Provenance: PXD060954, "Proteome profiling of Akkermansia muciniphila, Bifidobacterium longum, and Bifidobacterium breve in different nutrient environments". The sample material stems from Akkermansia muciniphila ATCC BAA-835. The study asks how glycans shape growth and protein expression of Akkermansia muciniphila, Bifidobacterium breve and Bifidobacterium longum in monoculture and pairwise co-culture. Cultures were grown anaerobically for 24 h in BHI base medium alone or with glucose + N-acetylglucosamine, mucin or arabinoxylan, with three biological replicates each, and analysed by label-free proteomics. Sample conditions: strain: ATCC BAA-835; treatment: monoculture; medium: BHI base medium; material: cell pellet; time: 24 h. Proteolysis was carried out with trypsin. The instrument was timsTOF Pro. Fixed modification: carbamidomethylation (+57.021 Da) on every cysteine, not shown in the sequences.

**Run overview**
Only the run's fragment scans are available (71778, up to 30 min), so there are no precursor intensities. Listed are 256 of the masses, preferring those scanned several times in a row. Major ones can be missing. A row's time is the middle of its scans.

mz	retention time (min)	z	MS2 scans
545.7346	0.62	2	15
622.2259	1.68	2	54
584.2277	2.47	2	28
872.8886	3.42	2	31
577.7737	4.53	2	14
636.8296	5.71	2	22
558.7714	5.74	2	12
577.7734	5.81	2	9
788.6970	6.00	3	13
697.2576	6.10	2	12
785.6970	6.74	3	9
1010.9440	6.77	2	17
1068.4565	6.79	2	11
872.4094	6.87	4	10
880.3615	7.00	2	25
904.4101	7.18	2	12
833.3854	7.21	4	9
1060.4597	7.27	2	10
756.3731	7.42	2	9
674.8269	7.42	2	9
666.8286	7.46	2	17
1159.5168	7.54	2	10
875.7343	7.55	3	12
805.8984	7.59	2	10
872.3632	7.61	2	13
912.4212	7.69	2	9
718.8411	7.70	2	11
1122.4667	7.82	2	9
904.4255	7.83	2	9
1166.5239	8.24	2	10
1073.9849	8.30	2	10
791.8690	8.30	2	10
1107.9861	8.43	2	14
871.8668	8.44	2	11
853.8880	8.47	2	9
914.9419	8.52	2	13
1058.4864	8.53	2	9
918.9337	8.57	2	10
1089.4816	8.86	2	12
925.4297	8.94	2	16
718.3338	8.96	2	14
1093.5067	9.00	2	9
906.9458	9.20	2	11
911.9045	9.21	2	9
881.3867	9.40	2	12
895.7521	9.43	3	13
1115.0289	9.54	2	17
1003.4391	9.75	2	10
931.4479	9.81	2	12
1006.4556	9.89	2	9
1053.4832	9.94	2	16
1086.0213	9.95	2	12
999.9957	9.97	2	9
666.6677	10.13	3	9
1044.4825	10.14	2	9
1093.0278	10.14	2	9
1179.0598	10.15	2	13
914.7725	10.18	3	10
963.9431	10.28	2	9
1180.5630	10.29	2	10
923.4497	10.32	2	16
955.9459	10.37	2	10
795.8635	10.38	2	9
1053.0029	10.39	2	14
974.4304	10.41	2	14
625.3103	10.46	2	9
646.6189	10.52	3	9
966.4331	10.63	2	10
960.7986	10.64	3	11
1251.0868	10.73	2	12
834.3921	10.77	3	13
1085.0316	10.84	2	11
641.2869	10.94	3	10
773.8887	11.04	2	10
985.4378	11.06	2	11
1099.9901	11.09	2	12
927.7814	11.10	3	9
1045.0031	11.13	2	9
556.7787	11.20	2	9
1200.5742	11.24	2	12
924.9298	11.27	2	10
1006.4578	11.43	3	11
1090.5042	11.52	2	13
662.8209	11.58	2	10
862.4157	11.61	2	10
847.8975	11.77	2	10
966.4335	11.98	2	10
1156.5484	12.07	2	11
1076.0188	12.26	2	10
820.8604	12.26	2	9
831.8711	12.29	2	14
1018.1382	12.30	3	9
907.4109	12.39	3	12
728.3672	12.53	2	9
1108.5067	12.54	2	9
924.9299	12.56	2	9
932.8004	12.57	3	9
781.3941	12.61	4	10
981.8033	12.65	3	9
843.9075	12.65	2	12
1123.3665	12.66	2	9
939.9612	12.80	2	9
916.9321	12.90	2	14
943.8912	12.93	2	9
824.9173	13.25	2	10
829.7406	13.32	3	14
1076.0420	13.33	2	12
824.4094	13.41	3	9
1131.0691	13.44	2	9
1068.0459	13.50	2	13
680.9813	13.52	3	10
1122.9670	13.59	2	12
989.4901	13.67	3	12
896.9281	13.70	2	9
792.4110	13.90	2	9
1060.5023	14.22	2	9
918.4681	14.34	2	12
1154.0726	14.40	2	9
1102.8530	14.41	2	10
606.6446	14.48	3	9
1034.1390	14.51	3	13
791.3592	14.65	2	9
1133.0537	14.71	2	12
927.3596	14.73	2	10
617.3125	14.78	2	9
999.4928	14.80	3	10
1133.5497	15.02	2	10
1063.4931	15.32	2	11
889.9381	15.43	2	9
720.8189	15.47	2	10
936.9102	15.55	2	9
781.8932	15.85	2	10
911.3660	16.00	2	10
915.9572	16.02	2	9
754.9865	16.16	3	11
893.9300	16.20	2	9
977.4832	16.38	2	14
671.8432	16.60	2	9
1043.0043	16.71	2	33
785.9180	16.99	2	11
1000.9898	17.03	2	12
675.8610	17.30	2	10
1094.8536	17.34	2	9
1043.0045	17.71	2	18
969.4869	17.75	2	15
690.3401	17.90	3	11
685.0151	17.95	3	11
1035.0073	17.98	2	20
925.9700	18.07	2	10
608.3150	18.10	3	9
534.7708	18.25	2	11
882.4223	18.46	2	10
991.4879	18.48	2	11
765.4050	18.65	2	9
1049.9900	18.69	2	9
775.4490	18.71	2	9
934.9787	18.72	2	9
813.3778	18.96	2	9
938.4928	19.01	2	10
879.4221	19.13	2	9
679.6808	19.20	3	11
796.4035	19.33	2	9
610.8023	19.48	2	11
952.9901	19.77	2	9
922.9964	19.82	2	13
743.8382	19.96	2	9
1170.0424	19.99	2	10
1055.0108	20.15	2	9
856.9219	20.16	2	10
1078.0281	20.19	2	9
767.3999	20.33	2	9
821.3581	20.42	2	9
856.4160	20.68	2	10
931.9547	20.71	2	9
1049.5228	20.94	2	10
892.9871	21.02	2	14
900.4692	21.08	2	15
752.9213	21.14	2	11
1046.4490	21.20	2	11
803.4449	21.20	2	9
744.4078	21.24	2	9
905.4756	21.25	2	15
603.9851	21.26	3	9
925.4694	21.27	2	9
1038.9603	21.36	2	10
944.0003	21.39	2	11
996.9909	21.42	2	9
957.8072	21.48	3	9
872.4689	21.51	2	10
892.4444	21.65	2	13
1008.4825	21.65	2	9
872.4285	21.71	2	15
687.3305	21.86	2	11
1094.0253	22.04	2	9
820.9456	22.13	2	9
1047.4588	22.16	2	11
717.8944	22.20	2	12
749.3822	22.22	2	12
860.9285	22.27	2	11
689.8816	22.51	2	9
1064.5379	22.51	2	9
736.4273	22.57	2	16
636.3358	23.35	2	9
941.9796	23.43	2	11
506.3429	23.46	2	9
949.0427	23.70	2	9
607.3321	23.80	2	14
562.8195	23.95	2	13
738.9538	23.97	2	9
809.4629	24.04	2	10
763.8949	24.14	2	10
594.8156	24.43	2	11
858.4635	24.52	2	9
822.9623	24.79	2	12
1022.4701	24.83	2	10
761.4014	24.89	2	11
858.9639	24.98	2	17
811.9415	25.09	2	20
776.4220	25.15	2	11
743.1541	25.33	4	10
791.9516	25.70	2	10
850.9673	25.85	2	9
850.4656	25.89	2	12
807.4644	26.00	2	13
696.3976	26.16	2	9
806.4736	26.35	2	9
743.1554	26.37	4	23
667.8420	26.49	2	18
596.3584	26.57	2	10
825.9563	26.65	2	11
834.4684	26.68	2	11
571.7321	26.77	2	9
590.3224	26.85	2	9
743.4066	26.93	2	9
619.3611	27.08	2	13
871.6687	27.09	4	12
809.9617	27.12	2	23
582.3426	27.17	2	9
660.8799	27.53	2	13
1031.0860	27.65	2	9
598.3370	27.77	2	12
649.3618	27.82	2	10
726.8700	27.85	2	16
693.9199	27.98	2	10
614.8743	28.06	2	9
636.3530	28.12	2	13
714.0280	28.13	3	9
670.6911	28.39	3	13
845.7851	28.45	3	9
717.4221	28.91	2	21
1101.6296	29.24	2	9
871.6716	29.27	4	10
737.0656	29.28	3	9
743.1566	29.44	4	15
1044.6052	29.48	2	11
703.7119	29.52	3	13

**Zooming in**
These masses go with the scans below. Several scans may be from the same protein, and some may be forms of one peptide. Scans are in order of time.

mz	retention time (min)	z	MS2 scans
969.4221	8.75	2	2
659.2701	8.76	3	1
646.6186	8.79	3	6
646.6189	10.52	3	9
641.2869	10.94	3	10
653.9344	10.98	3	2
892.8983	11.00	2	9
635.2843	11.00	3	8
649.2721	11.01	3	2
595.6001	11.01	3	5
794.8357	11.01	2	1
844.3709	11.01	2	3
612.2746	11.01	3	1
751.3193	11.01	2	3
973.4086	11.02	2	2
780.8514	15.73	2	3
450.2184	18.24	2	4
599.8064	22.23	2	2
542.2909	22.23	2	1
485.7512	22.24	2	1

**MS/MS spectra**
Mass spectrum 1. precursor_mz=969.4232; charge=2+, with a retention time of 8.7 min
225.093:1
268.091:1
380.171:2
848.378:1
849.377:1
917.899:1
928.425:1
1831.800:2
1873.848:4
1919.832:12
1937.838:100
Fragment assignments:
1937.838	p
380.171	y3
848.378	b16++
Proposed peptide: HPVSSPM[Oxidation]TAEEGTAFHHS - uncertain, 60%
Source protein: Glutamate decarboxylase (Amuc_0372, B2UN99), if the peptide is right

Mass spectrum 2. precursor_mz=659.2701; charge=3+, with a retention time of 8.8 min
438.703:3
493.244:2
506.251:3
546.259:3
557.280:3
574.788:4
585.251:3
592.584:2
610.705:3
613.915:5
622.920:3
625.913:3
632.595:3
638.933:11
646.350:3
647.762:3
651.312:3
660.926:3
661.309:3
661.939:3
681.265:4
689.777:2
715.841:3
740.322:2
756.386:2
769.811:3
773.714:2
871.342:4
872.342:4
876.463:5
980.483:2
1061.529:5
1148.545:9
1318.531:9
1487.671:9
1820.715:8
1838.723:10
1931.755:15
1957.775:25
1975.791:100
Fragment assignments:
1975.791	p
1838.723	y17
1820.715	y17-H2O
871.342	y16++
689.777	b13++
Proposed peptide: HPVSSPM[Oxidation]TAEEGTAFHHS plus a potassium ion in place of a proton (+37.956 Da), site not determined - outside chance, 35%
Source protein: Glutamate decarboxylase (Amuc_0372, B2UN99), if the peptide is right

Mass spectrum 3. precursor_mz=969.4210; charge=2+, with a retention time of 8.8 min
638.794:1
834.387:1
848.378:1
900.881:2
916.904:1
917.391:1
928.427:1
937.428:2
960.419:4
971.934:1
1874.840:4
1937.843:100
Fragment assignments:
1937.843	p
960.419	p-H2O++
937.428	p-CH4SO++
900.881	y17++
916.904	b17++
848.378	b16++
Proposed peptide: HPVSSPM[Oxidation]TAEEGTAFHHS - uncertain, 60%
Source protein: Glutamate decarboxylase (Amuc_0372, B2UN99), if the peptide is right

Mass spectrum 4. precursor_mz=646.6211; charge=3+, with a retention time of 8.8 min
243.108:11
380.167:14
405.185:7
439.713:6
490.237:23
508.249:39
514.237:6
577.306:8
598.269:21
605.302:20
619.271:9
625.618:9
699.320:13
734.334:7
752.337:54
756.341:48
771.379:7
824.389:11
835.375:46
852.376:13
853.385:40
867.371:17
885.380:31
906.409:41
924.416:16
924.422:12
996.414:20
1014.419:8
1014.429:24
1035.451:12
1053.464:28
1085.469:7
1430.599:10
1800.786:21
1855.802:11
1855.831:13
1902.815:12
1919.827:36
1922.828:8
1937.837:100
Fragment assignments:
1937.837	p
752.337	b7
756.341	y7
835.375	b8-H2O
906.409	b9-H2O
853.385	b8
508.249	b5
885.380	y8
1053.464	b10
1014.429	y9
490.237	b5-H2O
1800.786	y17
598.269	y5
996.414	y9-H2O
605.302	b6
867.371	y8-H2O
380.167	y3
699.320	y6
852.376	y16++
1035.451	b10-H2O
924.422	b9
243.108	y2
1430.599	y13
577.306	a6
1085.469	y10
734.334	b7-H2O
Proposed peptide: HPVSSPM[Oxidation]TAEEGTAFHHS - secure, 99%
Source protein: Glutamate decarboxylase (Amuc_0372, B2UN99)

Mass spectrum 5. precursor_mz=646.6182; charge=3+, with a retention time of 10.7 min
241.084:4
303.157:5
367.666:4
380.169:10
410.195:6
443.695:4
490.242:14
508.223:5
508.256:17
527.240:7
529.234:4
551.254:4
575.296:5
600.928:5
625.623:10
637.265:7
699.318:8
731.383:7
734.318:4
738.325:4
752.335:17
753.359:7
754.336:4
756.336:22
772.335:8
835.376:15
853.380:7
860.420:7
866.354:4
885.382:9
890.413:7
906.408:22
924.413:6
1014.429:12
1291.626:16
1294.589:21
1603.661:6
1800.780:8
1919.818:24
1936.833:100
Same precursor as scan 4, but 2 min later. The peaks in common include scan 4's b8, b9, y3, y6, y7, y8, y9 and y17.
Fragment assignments:
756.336	y7
906.408	b9-H2O
508.256	b5
752.335	b7
835.376	b8-H2O
490.242	b5-H2O
1014.429	y9
380.169	y3
885.382	y8
699.318	y6
1800.780	y17
853.380	b8
860.420	b9-CH4SO
527.240	y4
924.413	b9
600.928	y17+++
303.157	b6++
734.318	b7-H2O
367.666	b7-H2O++
738.325	y7-H2O
Proposed peptide: HPVSSPM[Oxidation]TAEEGTAFHHS - secure, 99%
Source protein: Glutamate decarboxylase (Amuc_0372, B2UN99)

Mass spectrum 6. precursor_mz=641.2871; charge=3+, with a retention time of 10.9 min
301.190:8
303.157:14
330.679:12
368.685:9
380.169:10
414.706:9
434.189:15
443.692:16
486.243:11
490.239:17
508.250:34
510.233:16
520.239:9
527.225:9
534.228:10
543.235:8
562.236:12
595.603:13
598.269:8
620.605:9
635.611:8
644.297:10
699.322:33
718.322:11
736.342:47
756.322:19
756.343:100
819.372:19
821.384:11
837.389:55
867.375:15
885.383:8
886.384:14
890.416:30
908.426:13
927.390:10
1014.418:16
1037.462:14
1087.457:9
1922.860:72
Against scan 5, this peptide measures about 15.99 Da lighter. The peaks in common include scan 5's b5, b6++, y3, y6, y7, y8 and y9. Moved by the same mass, divided by the ion's charge: that scan's b7 to 736.342, b8 to 837.389, b9 to 908.426, y17+++ to 595.603.
Fragment assignments:
756.343	y7
837.389	b8
736.342	b7
508.250	b5
699.322	y6
890.416	b9-H2O
819.372	b8-H2O
490.239	b5-H2O
1014.418	y9
510.233	b10-H2O++
867.375	y8-H2O
434.189	y8-H2O++
303.157	b6++
1037.462	b10
908.426	b9
595.603	y17+++
718.322	b7-H2O
534.228	y10-H2O++
380.169	y3
885.383	y8
543.235	y10++
598.269	y5
635.611	p-NH3+++
Proposed peptide: HPVSSPMTAEEGTAFHHS - secure, 99%
Source protein: Glutamate decarboxylase (Amuc_0372, B2UN99)

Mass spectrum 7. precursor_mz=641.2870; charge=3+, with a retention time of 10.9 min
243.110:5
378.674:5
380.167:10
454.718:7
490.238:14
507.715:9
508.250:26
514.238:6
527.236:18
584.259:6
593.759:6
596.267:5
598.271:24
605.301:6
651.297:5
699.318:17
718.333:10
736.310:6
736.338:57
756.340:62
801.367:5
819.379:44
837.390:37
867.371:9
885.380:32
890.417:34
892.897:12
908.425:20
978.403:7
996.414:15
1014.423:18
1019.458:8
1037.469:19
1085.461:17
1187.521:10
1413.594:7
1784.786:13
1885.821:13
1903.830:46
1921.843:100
The same precursor as scan 6 and at about the same time. The peaks in common include that scan's b9, b10, y3, y5, y6, y7, y8 and y9.
Fragment assignments:
1921.843	p
756.340	y7
736.338	b7
819.379	b8-H2O
837.390	b8
890.417	b9-H2O
885.380	y8
508.250	b5
598.271	y5
908.425	b9
1037.469	b10
1014.423	y9
527.236	y4
699.318	y6
1085.461	y10
996.414	y9-H2O
490.238	b5-H2O
1784.786	y17
892.897	y17++
380.167	y3
718.333	b7-H2O
507.715	y9++
867.371	y8-H2O
1019.458	b10-H2O
454.718	b9++
605.301	b6
593.759	y11++
243.110	y2
378.674	y7++
Proposed peptide: HPVSSPMTAEEGTAFHHS - secure, 99%
Source protein: Glutamate decarboxylase (Amuc_0372, B2UN99)

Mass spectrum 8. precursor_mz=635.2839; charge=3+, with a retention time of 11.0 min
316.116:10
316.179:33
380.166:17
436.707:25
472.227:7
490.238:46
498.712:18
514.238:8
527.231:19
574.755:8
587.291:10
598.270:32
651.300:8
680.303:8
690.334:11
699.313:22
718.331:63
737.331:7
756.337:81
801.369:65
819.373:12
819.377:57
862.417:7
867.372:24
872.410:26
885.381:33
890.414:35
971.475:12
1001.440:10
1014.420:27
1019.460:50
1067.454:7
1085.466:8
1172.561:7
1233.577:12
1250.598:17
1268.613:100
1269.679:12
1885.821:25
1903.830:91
Fragment assignments:
1903.830	p
756.337	y7
801.369	b8-H2O
718.331	b7
819.377	b8
1019.460	b10
490.238	b5
890.414	b9
316.179	b3-H2O
885.381	y8
598.270	y5
1014.420	y9
872.410	b9-H2O
436.707	b9-H2O++
867.372	y8-H2O
699.313	y6
527.231	y4
498.712	y9-H2O++
380.166	y3
690.334	a7
1001.440	b10-H2O
587.291	b6
680.303	b14-H2O++
1085.466	y10
574.755	b11++
472.227	b5-H2O
1067.454	y10-H2O
862.417	a9
Proposed peptide: HPVS[Dehydrated]SPMTAEEGTAFHHS - uncertain, 40%; alternatively HPVSS[Dehydrated]PMTAEEGTAFHHS - uncertain, 40%
The fragments leave the site open.
Source protein: Glutamate decarboxylase (Amuc_0372, B2UN99)

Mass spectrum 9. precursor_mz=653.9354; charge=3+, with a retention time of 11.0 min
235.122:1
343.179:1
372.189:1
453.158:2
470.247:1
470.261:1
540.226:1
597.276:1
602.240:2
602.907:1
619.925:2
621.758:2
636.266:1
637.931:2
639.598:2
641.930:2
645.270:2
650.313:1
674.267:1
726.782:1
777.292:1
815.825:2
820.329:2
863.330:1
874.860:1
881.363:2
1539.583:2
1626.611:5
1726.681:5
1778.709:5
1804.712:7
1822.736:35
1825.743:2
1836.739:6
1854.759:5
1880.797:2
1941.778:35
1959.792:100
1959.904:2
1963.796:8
Fragment assignments:
1959.792	p
1822.736	y17
1804.712	y17-H2O
1836.739	b17-H2O
1626.611	y15
1854.759	b17
1539.583	y14
863.330	y16++
235.122	b2
726.782	y13++
Proposed peptide: HPVSSPMTAEEGTAFHHS, carrying a calcium ion in place of two protons (+37.947 Da) at an undetermined site - uncertain, 40%
Source protein: Glutamate decarboxylase (Amuc_0372, B2UN99), if the peptide is right

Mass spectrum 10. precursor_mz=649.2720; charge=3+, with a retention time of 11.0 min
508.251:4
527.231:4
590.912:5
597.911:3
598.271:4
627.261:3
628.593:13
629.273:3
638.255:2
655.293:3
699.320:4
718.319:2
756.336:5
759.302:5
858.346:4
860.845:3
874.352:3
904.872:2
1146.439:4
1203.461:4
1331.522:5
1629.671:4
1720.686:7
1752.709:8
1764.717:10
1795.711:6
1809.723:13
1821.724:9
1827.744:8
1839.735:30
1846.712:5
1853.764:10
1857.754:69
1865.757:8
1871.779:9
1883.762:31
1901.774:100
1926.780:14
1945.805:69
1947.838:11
Fragment assignments:
1945.805	p
756.336	y7
598.271	y5
508.251	b5
527.231	y4
699.320	y6
904.872	y17++
718.319	b7-H2O
Proposed peptide: HPVSSPMTAEEGTAFHHS with an aluminium ion in place of three protons (+23.958 Da) (unlocalised) - uncertain, 40%
Source protein: Glutamate decarboxylase (Amuc_0372, B2UN99), if the peptide is right

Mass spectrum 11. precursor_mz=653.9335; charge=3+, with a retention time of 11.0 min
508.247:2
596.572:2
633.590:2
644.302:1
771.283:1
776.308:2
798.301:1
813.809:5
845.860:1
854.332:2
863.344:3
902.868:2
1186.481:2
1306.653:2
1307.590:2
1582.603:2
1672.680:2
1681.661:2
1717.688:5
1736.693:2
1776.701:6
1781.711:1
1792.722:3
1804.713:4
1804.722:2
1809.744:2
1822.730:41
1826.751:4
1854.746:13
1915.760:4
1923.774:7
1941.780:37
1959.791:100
Fragment assignments:
1959.791	p
1822.730	y17
1854.746	b17
1717.688	b16
813.809	y15++
1826.751	a17
863.344	y16++
902.868	y17-H2O++
1804.722	y17-H2O
854.332	y16-H2O++
508.247	b5
Proposed peptide: HPVSSPMTAEEGTAFHHS with a calcium ion in place of two protons (+37.947 Da); the site is not settled - uncertain, 40%
Source protein: Glutamate decarboxylase (Amuc_0372, B2UN99), if the peptide is right

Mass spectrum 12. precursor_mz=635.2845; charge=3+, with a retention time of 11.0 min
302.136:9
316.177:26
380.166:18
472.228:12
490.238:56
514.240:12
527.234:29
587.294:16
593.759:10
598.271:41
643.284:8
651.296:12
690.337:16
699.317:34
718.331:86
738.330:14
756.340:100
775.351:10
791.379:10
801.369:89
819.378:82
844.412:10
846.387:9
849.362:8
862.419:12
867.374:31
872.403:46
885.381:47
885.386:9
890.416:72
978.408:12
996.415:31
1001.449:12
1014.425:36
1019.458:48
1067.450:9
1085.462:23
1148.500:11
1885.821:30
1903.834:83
Fragment assignments:
756.340	y7
801.369	b8-H2O
718.331	b7
1903.834	p
819.378	b8
890.416	b9
490.238	b5
1019.458	b10
872.403	b9-H2O
598.271	y5
1014.425	y9
699.317	y6
996.415	y9-H2O
867.374	y8-H2O
527.234	y4
316.177	b3-H2O
1085.462	y10
380.166	y3
587.294	b6
690.337	a7
738.330	y7-H2O
472.228	b5-H2O
862.419	a9
1001.449	b10-H2O
1148.500	b11
593.759	y11++
791.379	a8
302.136	internal-TAE
1067.450	y10-H2O
885.386	y8
Proposed peptide: HPVS[Dehydrated]SPMTAEEGTAFHHS - uncertain, 45%; alternatively HPVSS[Dehydrated]PMTAEEGTAFHHS - uncertain, 40%
The fragments leave the site open.
Source protein: Glutamate decarboxylase (Amuc_0372, B2UN99)

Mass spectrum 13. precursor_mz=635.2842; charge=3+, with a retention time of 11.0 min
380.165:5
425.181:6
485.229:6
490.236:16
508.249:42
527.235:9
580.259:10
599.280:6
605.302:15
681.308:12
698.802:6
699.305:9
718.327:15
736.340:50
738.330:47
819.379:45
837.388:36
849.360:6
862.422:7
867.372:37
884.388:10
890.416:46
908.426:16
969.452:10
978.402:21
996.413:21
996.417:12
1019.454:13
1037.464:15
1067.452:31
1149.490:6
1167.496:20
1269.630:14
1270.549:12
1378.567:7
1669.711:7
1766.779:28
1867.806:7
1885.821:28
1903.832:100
Fragment assignments: nothing assigned
Proposed peptide: no peptide assigned

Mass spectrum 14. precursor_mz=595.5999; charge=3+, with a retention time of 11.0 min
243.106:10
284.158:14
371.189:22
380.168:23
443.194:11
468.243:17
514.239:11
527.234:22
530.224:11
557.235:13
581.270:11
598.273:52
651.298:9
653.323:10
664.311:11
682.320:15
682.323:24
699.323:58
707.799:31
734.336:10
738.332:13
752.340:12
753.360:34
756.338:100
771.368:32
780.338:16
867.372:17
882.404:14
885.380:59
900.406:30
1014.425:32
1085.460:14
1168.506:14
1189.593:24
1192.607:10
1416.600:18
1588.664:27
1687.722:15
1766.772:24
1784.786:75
Against scan 7, the neutral mass is about 137.06 Da lighter. Recurring here: that scan's y3, y4, y5, y6, y7, y8, y9 and y10. Shifted by that mass: that scan's b5 to 371.189 (b4 here), b6 to 468.243 (b5 here), b9 to 771.368 (b8 here), b10 to 900.406 (b9 here).
Fragment assignments:
756.338	y7
1784.786	p
885.380	y8
699.323	y6
598.273	y5
753.360	b8-H2O
771.368	b8
1014.425	y9
707.799	y13++
900.406	b9
1588.664	y15
682.323	b7-H2O
380.168	y3
527.234	y4
371.189	b4
468.243	b5
867.372	y8-H2O
1687.722	y16
1085.460	y10
284.158	b3
882.404	b9-H2O
1168.506	y11-H2O
738.332	y7-H2O
581.270	b6-H2O
443.194	y8++
530.224	y15+++
243.106	y2
Proposed peptide: PVSSPMTAEEGTAFHHS - secure, 99%
Source protein: Glutamate decarboxylase (Amuc_0372, B2UN99)

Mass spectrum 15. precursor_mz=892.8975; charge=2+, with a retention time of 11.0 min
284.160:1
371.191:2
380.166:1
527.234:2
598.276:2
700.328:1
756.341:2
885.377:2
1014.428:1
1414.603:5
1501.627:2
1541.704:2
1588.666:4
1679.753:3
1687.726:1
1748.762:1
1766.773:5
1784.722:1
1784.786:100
The same neutral mass as scan 14, at another charge and at about the same time. Recurring here: that scan's y3, y4, y5, y7, y8, y9, y15 and y16.
Fragment assignments:
1784.786	p
1414.603	y13
1588.666	y15
1679.753	b16
598.276	y5
756.341	y7
1501.627	y14
371.191	b4
527.234	y4
885.377	y8
700.328	b7
1014.428	y9
1687.726	y16
380.166	y3
284.160	b3
Proposed peptide: PVSSPMTAEEGTAFHHS - secure, 99%
Source protein: Glutamate decarboxylase (Amuc_0372, B2UN99)

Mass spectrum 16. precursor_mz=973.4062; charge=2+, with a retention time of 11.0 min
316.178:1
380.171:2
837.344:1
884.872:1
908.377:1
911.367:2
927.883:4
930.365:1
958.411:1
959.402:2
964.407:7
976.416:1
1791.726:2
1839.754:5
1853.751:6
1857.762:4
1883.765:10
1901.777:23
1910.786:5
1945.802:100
Fragment assignments:
1945.802	p
964.407	p-H2O++
380.171	y3
316.178	b3-H2O
Proposed peptide: HPVSSPMTAEEGTAFHHS plus an aluminium ion in place of three protons (+23.958 Da), site not determined - uncertain, 40%
Source protein: Glutamate decarboxylase (Amuc_0372, B2UN99), if the peptide is right

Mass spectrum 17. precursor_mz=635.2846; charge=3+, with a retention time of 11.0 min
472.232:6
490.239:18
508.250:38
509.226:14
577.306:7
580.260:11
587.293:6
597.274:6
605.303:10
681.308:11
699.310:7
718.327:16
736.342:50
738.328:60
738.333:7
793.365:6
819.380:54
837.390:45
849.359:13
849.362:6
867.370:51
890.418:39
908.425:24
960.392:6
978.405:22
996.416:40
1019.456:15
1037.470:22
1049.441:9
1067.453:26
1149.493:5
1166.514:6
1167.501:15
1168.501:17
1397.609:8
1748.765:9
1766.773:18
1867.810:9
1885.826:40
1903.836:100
Compared with scan 7, the neutral mass is about 18.01 Da lighter. The peaks in common include that scan's b5, b6, b7, b8, b9 and b10. Shifted by that mass: that scan's y4 to 509.226, y5 to 580.260, y6 to 681.308, y7 to 738.333, y8 to 867.370.
Fragment assignments:
1903.836	p
819.380	b8-H2O
867.370	y8
736.342	b7
837.390	b8
996.416	y9
890.418	b9-H2O
508.250	b5
1067.453	y10
908.425	b9
1037.470	b10
978.405	y9-H2O
490.239	b5-H2O
1766.773	y17
1168.501	y11
718.327	b7-H2O
1019.456	b10-H2O
509.226	y4
681.308	y6
580.260	y5
605.303	b6
1049.441	y10-H2O
1748.765	y17-H2O
577.306	a6
738.333	y7
1166.514	b11
587.293	b6-H2O
849.362	y8-H2O
Proposed peptide: HPVSSPMTAEEGTAFHHS[Dehydrated] - favoured, 80%
Source protein: Glutamate decarboxylase (Amuc_0372, B2UN99), if the peptide is right

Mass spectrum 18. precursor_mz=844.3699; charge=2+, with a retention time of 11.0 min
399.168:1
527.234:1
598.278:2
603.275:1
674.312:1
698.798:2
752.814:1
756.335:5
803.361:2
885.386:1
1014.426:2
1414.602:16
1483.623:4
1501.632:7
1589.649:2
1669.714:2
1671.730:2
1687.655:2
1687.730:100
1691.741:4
Compared with scan 14, the neutral mass is about 97.05 Da lighter. The peaks in common include scan 14's y4, y5, y7, y8 and y9. Moved by the same mass: that scan's b8 to 674.312 (b7 here), b9 to 803.361 (b8 here).
Fragment assignments:
1687.730	p
1414.602	y13
1501.632	y14
756.335	y7
1483.623	y14-H2O
1014.426	y9
803.361	b8
698.798	y13-H2O++
598.278	y5
603.275	b6
674.312	b7
885.386	y8
527.234	y4
Proposed peptide: VSSPMTAEEGTAFHHS - secure, 99%
Source protein: Glutamate decarboxylase (Amuc_0372, B2UN99)

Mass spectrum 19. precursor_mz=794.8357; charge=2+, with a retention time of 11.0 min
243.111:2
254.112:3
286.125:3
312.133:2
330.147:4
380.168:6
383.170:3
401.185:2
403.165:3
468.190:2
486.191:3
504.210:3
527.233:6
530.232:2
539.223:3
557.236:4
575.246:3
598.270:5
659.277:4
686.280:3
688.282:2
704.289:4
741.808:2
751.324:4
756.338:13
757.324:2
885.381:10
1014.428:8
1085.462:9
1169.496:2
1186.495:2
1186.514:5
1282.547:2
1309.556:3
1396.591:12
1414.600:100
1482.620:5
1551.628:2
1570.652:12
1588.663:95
Relative to scan 18, this peptide measures about 99.07 Da lighter. Recurring here: scan 18's y4, y5, y7, y8, y9 and y13. Shifted by that mass: that scan's b6 to 504.210 (b5 here), b7 to 575.246 (b6 here), b8 to 704.289 (b7 here).
Fragment assignments:
1414.600	y13
1588.663	p
756.338	y7
1396.591	y13-H2O
885.381	y8
1085.462	y10
1014.428	y9
527.233	y4
380.168	y3
1186.514	y11
598.270	y5
330.147	internal-PMT
751.324	y14++
557.236	b6-H2O
704.289	b7
659.277	y12++
254.112	b3-H2O
575.246	b6
504.210	b5
403.165	b4
686.280	b7-H2O
401.185	internal-PMTA
243.111	y2
Proposed peptide: SSPMTAEEGTAFHHS - secure, 99%
Source protein: Glutamate decarboxylase (Amuc_0372, B2UN99)

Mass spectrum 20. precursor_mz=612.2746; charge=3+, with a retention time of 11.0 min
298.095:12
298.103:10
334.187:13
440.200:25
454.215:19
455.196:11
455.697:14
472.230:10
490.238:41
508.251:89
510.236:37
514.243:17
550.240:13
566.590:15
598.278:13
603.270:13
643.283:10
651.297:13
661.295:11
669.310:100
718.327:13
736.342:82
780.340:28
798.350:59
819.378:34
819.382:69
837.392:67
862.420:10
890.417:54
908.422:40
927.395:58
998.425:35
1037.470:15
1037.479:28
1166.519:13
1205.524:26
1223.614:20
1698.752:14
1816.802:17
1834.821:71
Relative to scan 7, this peptide measures about 87.04 Da lighter. Recurring here: that scan's b5, b7, b8, b9 and b10. Moved by the same mass: that scan's y4 to 440.200 (y3 here), y7 to 669.310 (y6 here), y8 to 798.350 (y7 here), y9 to 927.395 (y8 here), y10 to 998.425 (y9 here).
Fragment assignments:
669.310	y6
508.251	b5
736.342	b7
1834.821	p
819.382	b8-H2O
837.392	b8
798.350	y7
927.395	y8
890.417	b9-H2O
490.238	b5-H2O
908.422	b9
510.236	b10-H2O++
998.425	y9
780.340	y7-H2O
1205.524	b12-H2O
440.200	y3
1037.470	b10
566.590	y16+++
1166.519	b11
603.270	b12-H2O++
718.327	b7-H2O
550.240	y10++
334.187	b3
651.297	y6-H2O
455.196	y8-H2O++
Proposed peptide: HPVSSPMTAEEGTAFHH - secure, 99%
Source protein: Glutamate decarboxylase (Amuc_0372, B2UN99)

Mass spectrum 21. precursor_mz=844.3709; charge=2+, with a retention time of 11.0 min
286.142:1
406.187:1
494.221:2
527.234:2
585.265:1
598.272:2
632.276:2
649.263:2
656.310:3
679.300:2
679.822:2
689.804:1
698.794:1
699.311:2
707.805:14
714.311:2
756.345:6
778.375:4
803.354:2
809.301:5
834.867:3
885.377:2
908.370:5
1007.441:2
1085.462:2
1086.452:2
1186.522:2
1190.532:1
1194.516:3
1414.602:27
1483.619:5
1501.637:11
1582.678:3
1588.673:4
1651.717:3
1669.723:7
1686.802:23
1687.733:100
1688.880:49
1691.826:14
The same precursor as scan 18 and at about the same time. Recurring here: that scan's b8, y4, y5, y7, y8, y13 and y14.
Fragment assignments:
1687.733	p
1414.602	y13
707.805	y13++
1501.637	y14
756.345	y7
1483.619	y14-H2O
1588.673	y15
1582.678	b15
656.310	b7-H2O
803.354	b8
699.311	y6
1085.462	y10
1186.522	y11
598.272	y5
714.311	b14-H2O++
527.234	y4
885.377	y8
698.794	y13-H2O++
585.265	b6-H2O
Proposed peptide: VSSPMTAEEGTAFHHS - secure, 99%
Source protein: Glutamate decarboxylase (Amuc_0372, B2UN99)

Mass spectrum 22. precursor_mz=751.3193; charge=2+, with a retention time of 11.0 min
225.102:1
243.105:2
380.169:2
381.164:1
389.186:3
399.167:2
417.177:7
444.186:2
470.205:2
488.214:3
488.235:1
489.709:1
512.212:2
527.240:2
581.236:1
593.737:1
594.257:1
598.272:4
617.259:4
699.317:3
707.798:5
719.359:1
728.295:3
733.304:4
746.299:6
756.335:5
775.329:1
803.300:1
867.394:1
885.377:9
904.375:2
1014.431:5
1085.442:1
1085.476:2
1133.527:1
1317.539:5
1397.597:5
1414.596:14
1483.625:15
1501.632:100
Relative to scan 19, this peptide measures about 87.03 Da lighter. The peaks in common include scan 19's y3, y4, y5, y7, y8, y9, y10 and y13. Moved by the same mass, divided by the ion's charge: scan 19's b5 to 417.177 (b4 here), b6 to 488.214 (b5 here), b7 to 617.259 (b6 here), y14++ to 707.798 (y13++ here).
Fragment assignments:
1501.632	p
1414.596	y13
885.377	y8
417.177	b4
746.299	b7
707.798	y13++
756.335	y7
1317.539	y12
1014.431	y9
617.259	b6
598.272	y5
488.214	b5
699.317	y6
389.186	a4
728.295	b7-H2O
904.375	b9
243.105	y2
380.169	y3
470.205	b5-H2O
399.167	b4-H2O
527.240	y4
1085.476	y10
225.102	y2-H2O
Proposed peptide: SPMTAEEGTAFHHS - secure, 99%
Source protein: Glutamate decarboxylase (Amuc_0372, B2UN99)

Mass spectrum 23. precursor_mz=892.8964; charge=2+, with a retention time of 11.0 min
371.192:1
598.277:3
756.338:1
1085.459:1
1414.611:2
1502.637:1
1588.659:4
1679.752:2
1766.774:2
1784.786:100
The same neutral mass as scan 14, in a different charge state and at about the same time. Recurring here: that scan's b4, y5, y7, y10 and y15.
Fragment assignments:
1784.786	p
1588.659	y15
598.277	y5
1414.611	y13
1679.752	b16
756.338	y7
1085.459	y10
371.192	b4
Proposed peptide: PVSSPMTAEEGTAFHHS - probable, 90%
Source protein: Glutamate decarboxylase (Amuc_0372, B2UN99)

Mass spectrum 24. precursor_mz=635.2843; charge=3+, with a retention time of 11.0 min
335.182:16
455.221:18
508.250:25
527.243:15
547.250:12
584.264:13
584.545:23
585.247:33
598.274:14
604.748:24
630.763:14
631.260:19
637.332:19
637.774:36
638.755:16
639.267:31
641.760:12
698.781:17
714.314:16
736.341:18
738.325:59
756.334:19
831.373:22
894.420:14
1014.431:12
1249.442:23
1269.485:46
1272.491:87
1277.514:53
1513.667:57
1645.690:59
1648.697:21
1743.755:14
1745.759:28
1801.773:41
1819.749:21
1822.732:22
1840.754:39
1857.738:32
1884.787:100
Fragment assignments:
738.325	y7-H2O
508.250	b5
831.373	b16++
756.334	y7
736.341	b7
527.243	y4
598.274	y5
1014.431	y9
Proposed peptide: HPVSSPMT[Dehydrated]AEEGTAFHHS - outside chance, 30%
Source protein: Glutamate decarboxylase (Amuc_0372, B2UN99), if the peptide is right

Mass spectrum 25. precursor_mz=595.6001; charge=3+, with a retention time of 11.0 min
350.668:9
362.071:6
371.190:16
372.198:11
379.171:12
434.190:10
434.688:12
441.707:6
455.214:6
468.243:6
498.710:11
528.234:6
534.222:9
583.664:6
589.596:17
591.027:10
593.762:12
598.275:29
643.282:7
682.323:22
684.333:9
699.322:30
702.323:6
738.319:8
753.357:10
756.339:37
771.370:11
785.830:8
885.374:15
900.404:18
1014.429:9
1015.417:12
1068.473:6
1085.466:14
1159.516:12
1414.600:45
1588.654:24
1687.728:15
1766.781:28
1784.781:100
The same neutral mass as scan 23, in a different charge state and at about the same time. The peaks in common include scan 23's b4, y5, y7, y10, y13 and y15.
Fragment assignments:
1784.781	p
1414.600	y13
756.339	y7
699.322	y6
598.275	y5
1588.654	y15
682.323	b7-H2O
900.404	b9
589.596	p-H2O+++
371.190	b4
885.374	y8
1687.728	y16
1085.466	y10
593.762	y11++
498.710	y9-H2O++
771.370	b8
753.357	b8-H2O
434.190	y8-H2O++
1014.429	y9
534.222	y10-H2O++
785.830	y15-H2O++
738.319	y7-H2O
468.243	b5
1068.473	b11-H2O
Proposed peptide: PVSSPMTAEEGTAFHHS - secure, 99%
Source protein: Glutamate decarboxylase (Amuc_0372, B2UN99)

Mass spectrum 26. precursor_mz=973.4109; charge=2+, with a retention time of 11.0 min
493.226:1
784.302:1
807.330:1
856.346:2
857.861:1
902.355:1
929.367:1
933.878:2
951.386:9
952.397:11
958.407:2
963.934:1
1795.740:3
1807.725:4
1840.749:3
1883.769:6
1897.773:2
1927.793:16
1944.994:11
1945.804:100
Fragment assignments:
1945.804	p
1840.749	b17
856.346	y16++
Proposed peptide: HPVSSPMTAEEGTAFHHS and an aluminium ion in place of three protons (+23.958 Da), position not fixed by the fragments - uncertain, 40%
Source protein: Glutamate decarboxylase (Amuc_0372, B2UN99), if the peptide is right

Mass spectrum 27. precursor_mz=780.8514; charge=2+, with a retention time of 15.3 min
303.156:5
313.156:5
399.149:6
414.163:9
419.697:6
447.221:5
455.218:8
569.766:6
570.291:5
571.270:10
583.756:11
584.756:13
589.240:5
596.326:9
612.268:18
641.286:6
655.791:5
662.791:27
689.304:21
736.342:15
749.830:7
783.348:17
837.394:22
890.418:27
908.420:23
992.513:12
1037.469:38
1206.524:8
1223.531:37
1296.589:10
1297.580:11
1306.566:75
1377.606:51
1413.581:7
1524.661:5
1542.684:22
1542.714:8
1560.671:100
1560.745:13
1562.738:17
Compared with scan 20, this peptide measures about 274.11 Da lighter. Recurring here: scan 20's b7, b8, b9 and b10.
Fragment assignments:
1306.566	b13-H2O
1377.606	b14-H2O
1037.469	b10
1223.531	b12
662.791	b13++
890.418	b9-H2O
908.420	b9
837.394	b8
689.304	b14-H2O++
612.268	b12++
736.342	b7
583.756	b11++
Proposed peptide: HPVSSPMTAEEGTAF - secure, 99%
Source protein: Glutamate decarboxylase (Amuc_0372, B2UN99)

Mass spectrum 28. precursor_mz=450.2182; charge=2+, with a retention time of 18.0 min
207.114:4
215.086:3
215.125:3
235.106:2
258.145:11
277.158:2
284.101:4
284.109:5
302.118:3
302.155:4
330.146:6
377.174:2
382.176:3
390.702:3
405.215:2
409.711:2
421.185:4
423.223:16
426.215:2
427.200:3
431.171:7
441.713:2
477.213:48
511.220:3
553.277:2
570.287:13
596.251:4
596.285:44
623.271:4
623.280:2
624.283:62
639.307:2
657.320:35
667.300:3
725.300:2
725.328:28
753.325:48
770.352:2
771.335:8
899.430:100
Fragment assignments: nothing assigned
Proposed peptide: unassigned

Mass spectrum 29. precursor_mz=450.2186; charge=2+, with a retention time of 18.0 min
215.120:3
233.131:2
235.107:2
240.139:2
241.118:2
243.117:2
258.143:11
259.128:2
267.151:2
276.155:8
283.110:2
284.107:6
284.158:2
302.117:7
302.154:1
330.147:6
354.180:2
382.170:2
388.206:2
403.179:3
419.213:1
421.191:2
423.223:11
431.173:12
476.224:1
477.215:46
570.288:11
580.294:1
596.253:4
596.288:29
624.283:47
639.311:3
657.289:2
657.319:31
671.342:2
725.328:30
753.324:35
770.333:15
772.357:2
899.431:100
Fragment assignments: nothing assigned
Proposed peptide: unknown

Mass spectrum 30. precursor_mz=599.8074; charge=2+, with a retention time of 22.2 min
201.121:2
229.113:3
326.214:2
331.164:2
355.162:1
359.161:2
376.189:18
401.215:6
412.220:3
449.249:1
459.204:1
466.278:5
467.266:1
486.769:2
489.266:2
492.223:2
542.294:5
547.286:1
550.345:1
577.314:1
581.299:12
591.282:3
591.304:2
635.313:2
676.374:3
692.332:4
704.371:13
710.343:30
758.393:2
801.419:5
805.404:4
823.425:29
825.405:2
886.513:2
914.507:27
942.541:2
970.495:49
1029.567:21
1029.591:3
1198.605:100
Fragment assignments:
1198.605	p
970.495	y7
710.343	y5
823.425	y6
376.189	b3
581.299	y4
466.278	y3
542.294	y8++
692.332	y5-H2O
805.404	y6-H2O
412.220	y6++
201.121	a2
489.266	b4
591.304	p-NH3++
449.249	y3-NH3
Proposed peptide: DLFLEDYKR - secure, 99%
Source protein: Glutamate decarboxylase (Amuc_0372, B2UN99)

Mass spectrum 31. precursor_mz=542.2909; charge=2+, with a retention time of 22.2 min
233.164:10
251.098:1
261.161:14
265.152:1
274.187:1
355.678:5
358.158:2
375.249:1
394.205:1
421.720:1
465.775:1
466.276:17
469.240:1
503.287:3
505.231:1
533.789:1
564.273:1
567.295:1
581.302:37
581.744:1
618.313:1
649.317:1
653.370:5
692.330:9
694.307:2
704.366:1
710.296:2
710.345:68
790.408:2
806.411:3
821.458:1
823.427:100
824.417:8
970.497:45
Against scan 30, this peptide measures about 115.03 Da lighter. Shared peaks include scan 30's y3, y4, y5, y6 and y7. Moved by the same mass: that scan's b3 to 261.161 (b2 here).
Fragment assignments:
823.427	y6
710.345	y5
970.497	y7
581.302	y4
466.276	y3
261.161	b2
233.164	a2
692.330	y5-H2O
355.678	y5++
503.287	b4
806.411	y6-NH3
358.158	internal-LED
564.273	y4-NH3
618.313	b5
505.231	internal-FLED
533.789	p-NH3++
Proposed peptide: LFLEDYKR - secure, 99%
Source protein: Glutamate decarboxylase (Amuc_0372, B2UN99)

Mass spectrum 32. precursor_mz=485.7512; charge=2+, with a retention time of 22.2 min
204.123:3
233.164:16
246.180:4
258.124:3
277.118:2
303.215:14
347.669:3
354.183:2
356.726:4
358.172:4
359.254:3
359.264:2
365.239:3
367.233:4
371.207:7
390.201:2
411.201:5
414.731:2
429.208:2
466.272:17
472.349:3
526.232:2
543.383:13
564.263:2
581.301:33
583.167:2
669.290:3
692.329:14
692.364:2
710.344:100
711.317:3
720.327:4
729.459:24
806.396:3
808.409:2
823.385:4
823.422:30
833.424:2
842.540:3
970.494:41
Relative to scan 31, this peptide measures about 113.08 Da lighter. The peaks in common include that scan's y3, y4, y5 and y6. Moved by the same mass: that scan's b4 to 390.201 (b3 here).
Fragment assignments:
710.344	y5
970.494	p
581.301	y4
823.422	y6
466.272	y3
233.164	a2
692.329	y5-H2O
303.215	y2
806.396	y6-NH3
390.201	b3
Proposed peptide: FLEDYKR - secure, 99%
Source protein: Glutamate decarboxylase (Amuc_0372, B2UN99)

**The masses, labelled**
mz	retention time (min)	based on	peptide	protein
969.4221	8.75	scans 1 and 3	HPVSSPM[Oxidation]TAEEGTAFHHS (uncertain)	Glutamate decarboxylase (B2UN99), if the peptide is right
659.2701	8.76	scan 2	HPVSSPM[Oxidation]TAEEGTAFHHS, carrying a potassium ion in place of a proton (+37.956 Da) at an undetermined site (only a guess)	Glutamate decarboxylase (B2UN99), if the peptide is right
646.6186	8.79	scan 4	HPVSSPM[Oxidation]TAEEGTAFHHS	Glutamate decarboxylase (B2UN99)
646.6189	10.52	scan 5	HPVSSPM[Oxidation]TAEEGTAFHHS	Glutamate decarboxylase (B2UN99)
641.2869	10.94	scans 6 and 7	HPVSSPMTAEEGTAFHHS	Glutamate decarboxylase (B2UN99)
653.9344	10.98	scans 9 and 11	HPVSSPMTAEEGTAFHHS and a calcium ion in place of two protons (+37.947 Da), position not fixed by the fragments (only a guess)	Glutamate decarboxylase (B2UN99), if the peptide is right
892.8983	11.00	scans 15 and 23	PVSSPMTAEEGTAFHHS	Glutamate decarboxylase (B2UN99)
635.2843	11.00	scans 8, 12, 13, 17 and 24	HPVSSPMTAEEGTAFHHS[Dehydrated] (uncertain)	Glutamate decarboxylase (B2UN99), if the peptide is right
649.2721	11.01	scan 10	HPVSSPMTAEEGTAFHHS plus an aluminium ion in place of three protons (+23.958 Da), site not determined (only a guess)	Glutamate decarboxylase (B2UN99), if the peptide is right
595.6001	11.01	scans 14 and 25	PVSSPMTAEEGTAFHHS	Glutamate decarboxylase (B2UN99)
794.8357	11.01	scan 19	SSPMTAEEGTAFHHS	Glutamate decarboxylase (B2UN99)
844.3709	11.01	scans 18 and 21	VSSPMTAEEGTAFHHS	Glutamate decarboxylase (B2UN99)
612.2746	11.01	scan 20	HPVSSPMTAEEGTAFHH	Glutamate decarboxylase (B2UN99)
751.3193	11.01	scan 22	SPMTAEEGTAFHHS	Glutamate decarboxylase (B2UN99)
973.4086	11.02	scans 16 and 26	HPVSSPMTAEEGTAFHHS, carrying an aluminium ion in place of three protons (+23.958 Da) at an undetermined site (only a guess)	Glutamate decarboxylase (B2UN99), if the peptide is right
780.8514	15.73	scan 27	HPVSSPMTAEEGTAF	Glutamate decarboxylase (B2UN99)
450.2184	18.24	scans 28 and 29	unknown	-
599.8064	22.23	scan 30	DLFLEDYKR	Glutamate decarboxylase (B2UN99)
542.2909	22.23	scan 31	LFLEDYKR	Glutamate decarboxylase (B2UN99)
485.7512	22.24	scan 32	FLEDYKR	Glutamate decarboxylase (B2UN99)

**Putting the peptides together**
- Scans 4, 5, 6, 7, 8, 12, 14, 15, 18, 19, 20, 21, 22, 23, 25, 27, 30, 31 and 32: 10 peptides of Glutamate decarboxylase (Amuc_0372, B2UN99). These scans cover residues 433-441 and 449-466 of its 466 residues. Scans 1, 2, 3, 9, 10, 11, 16, 17, 24 and 26 may belong here too.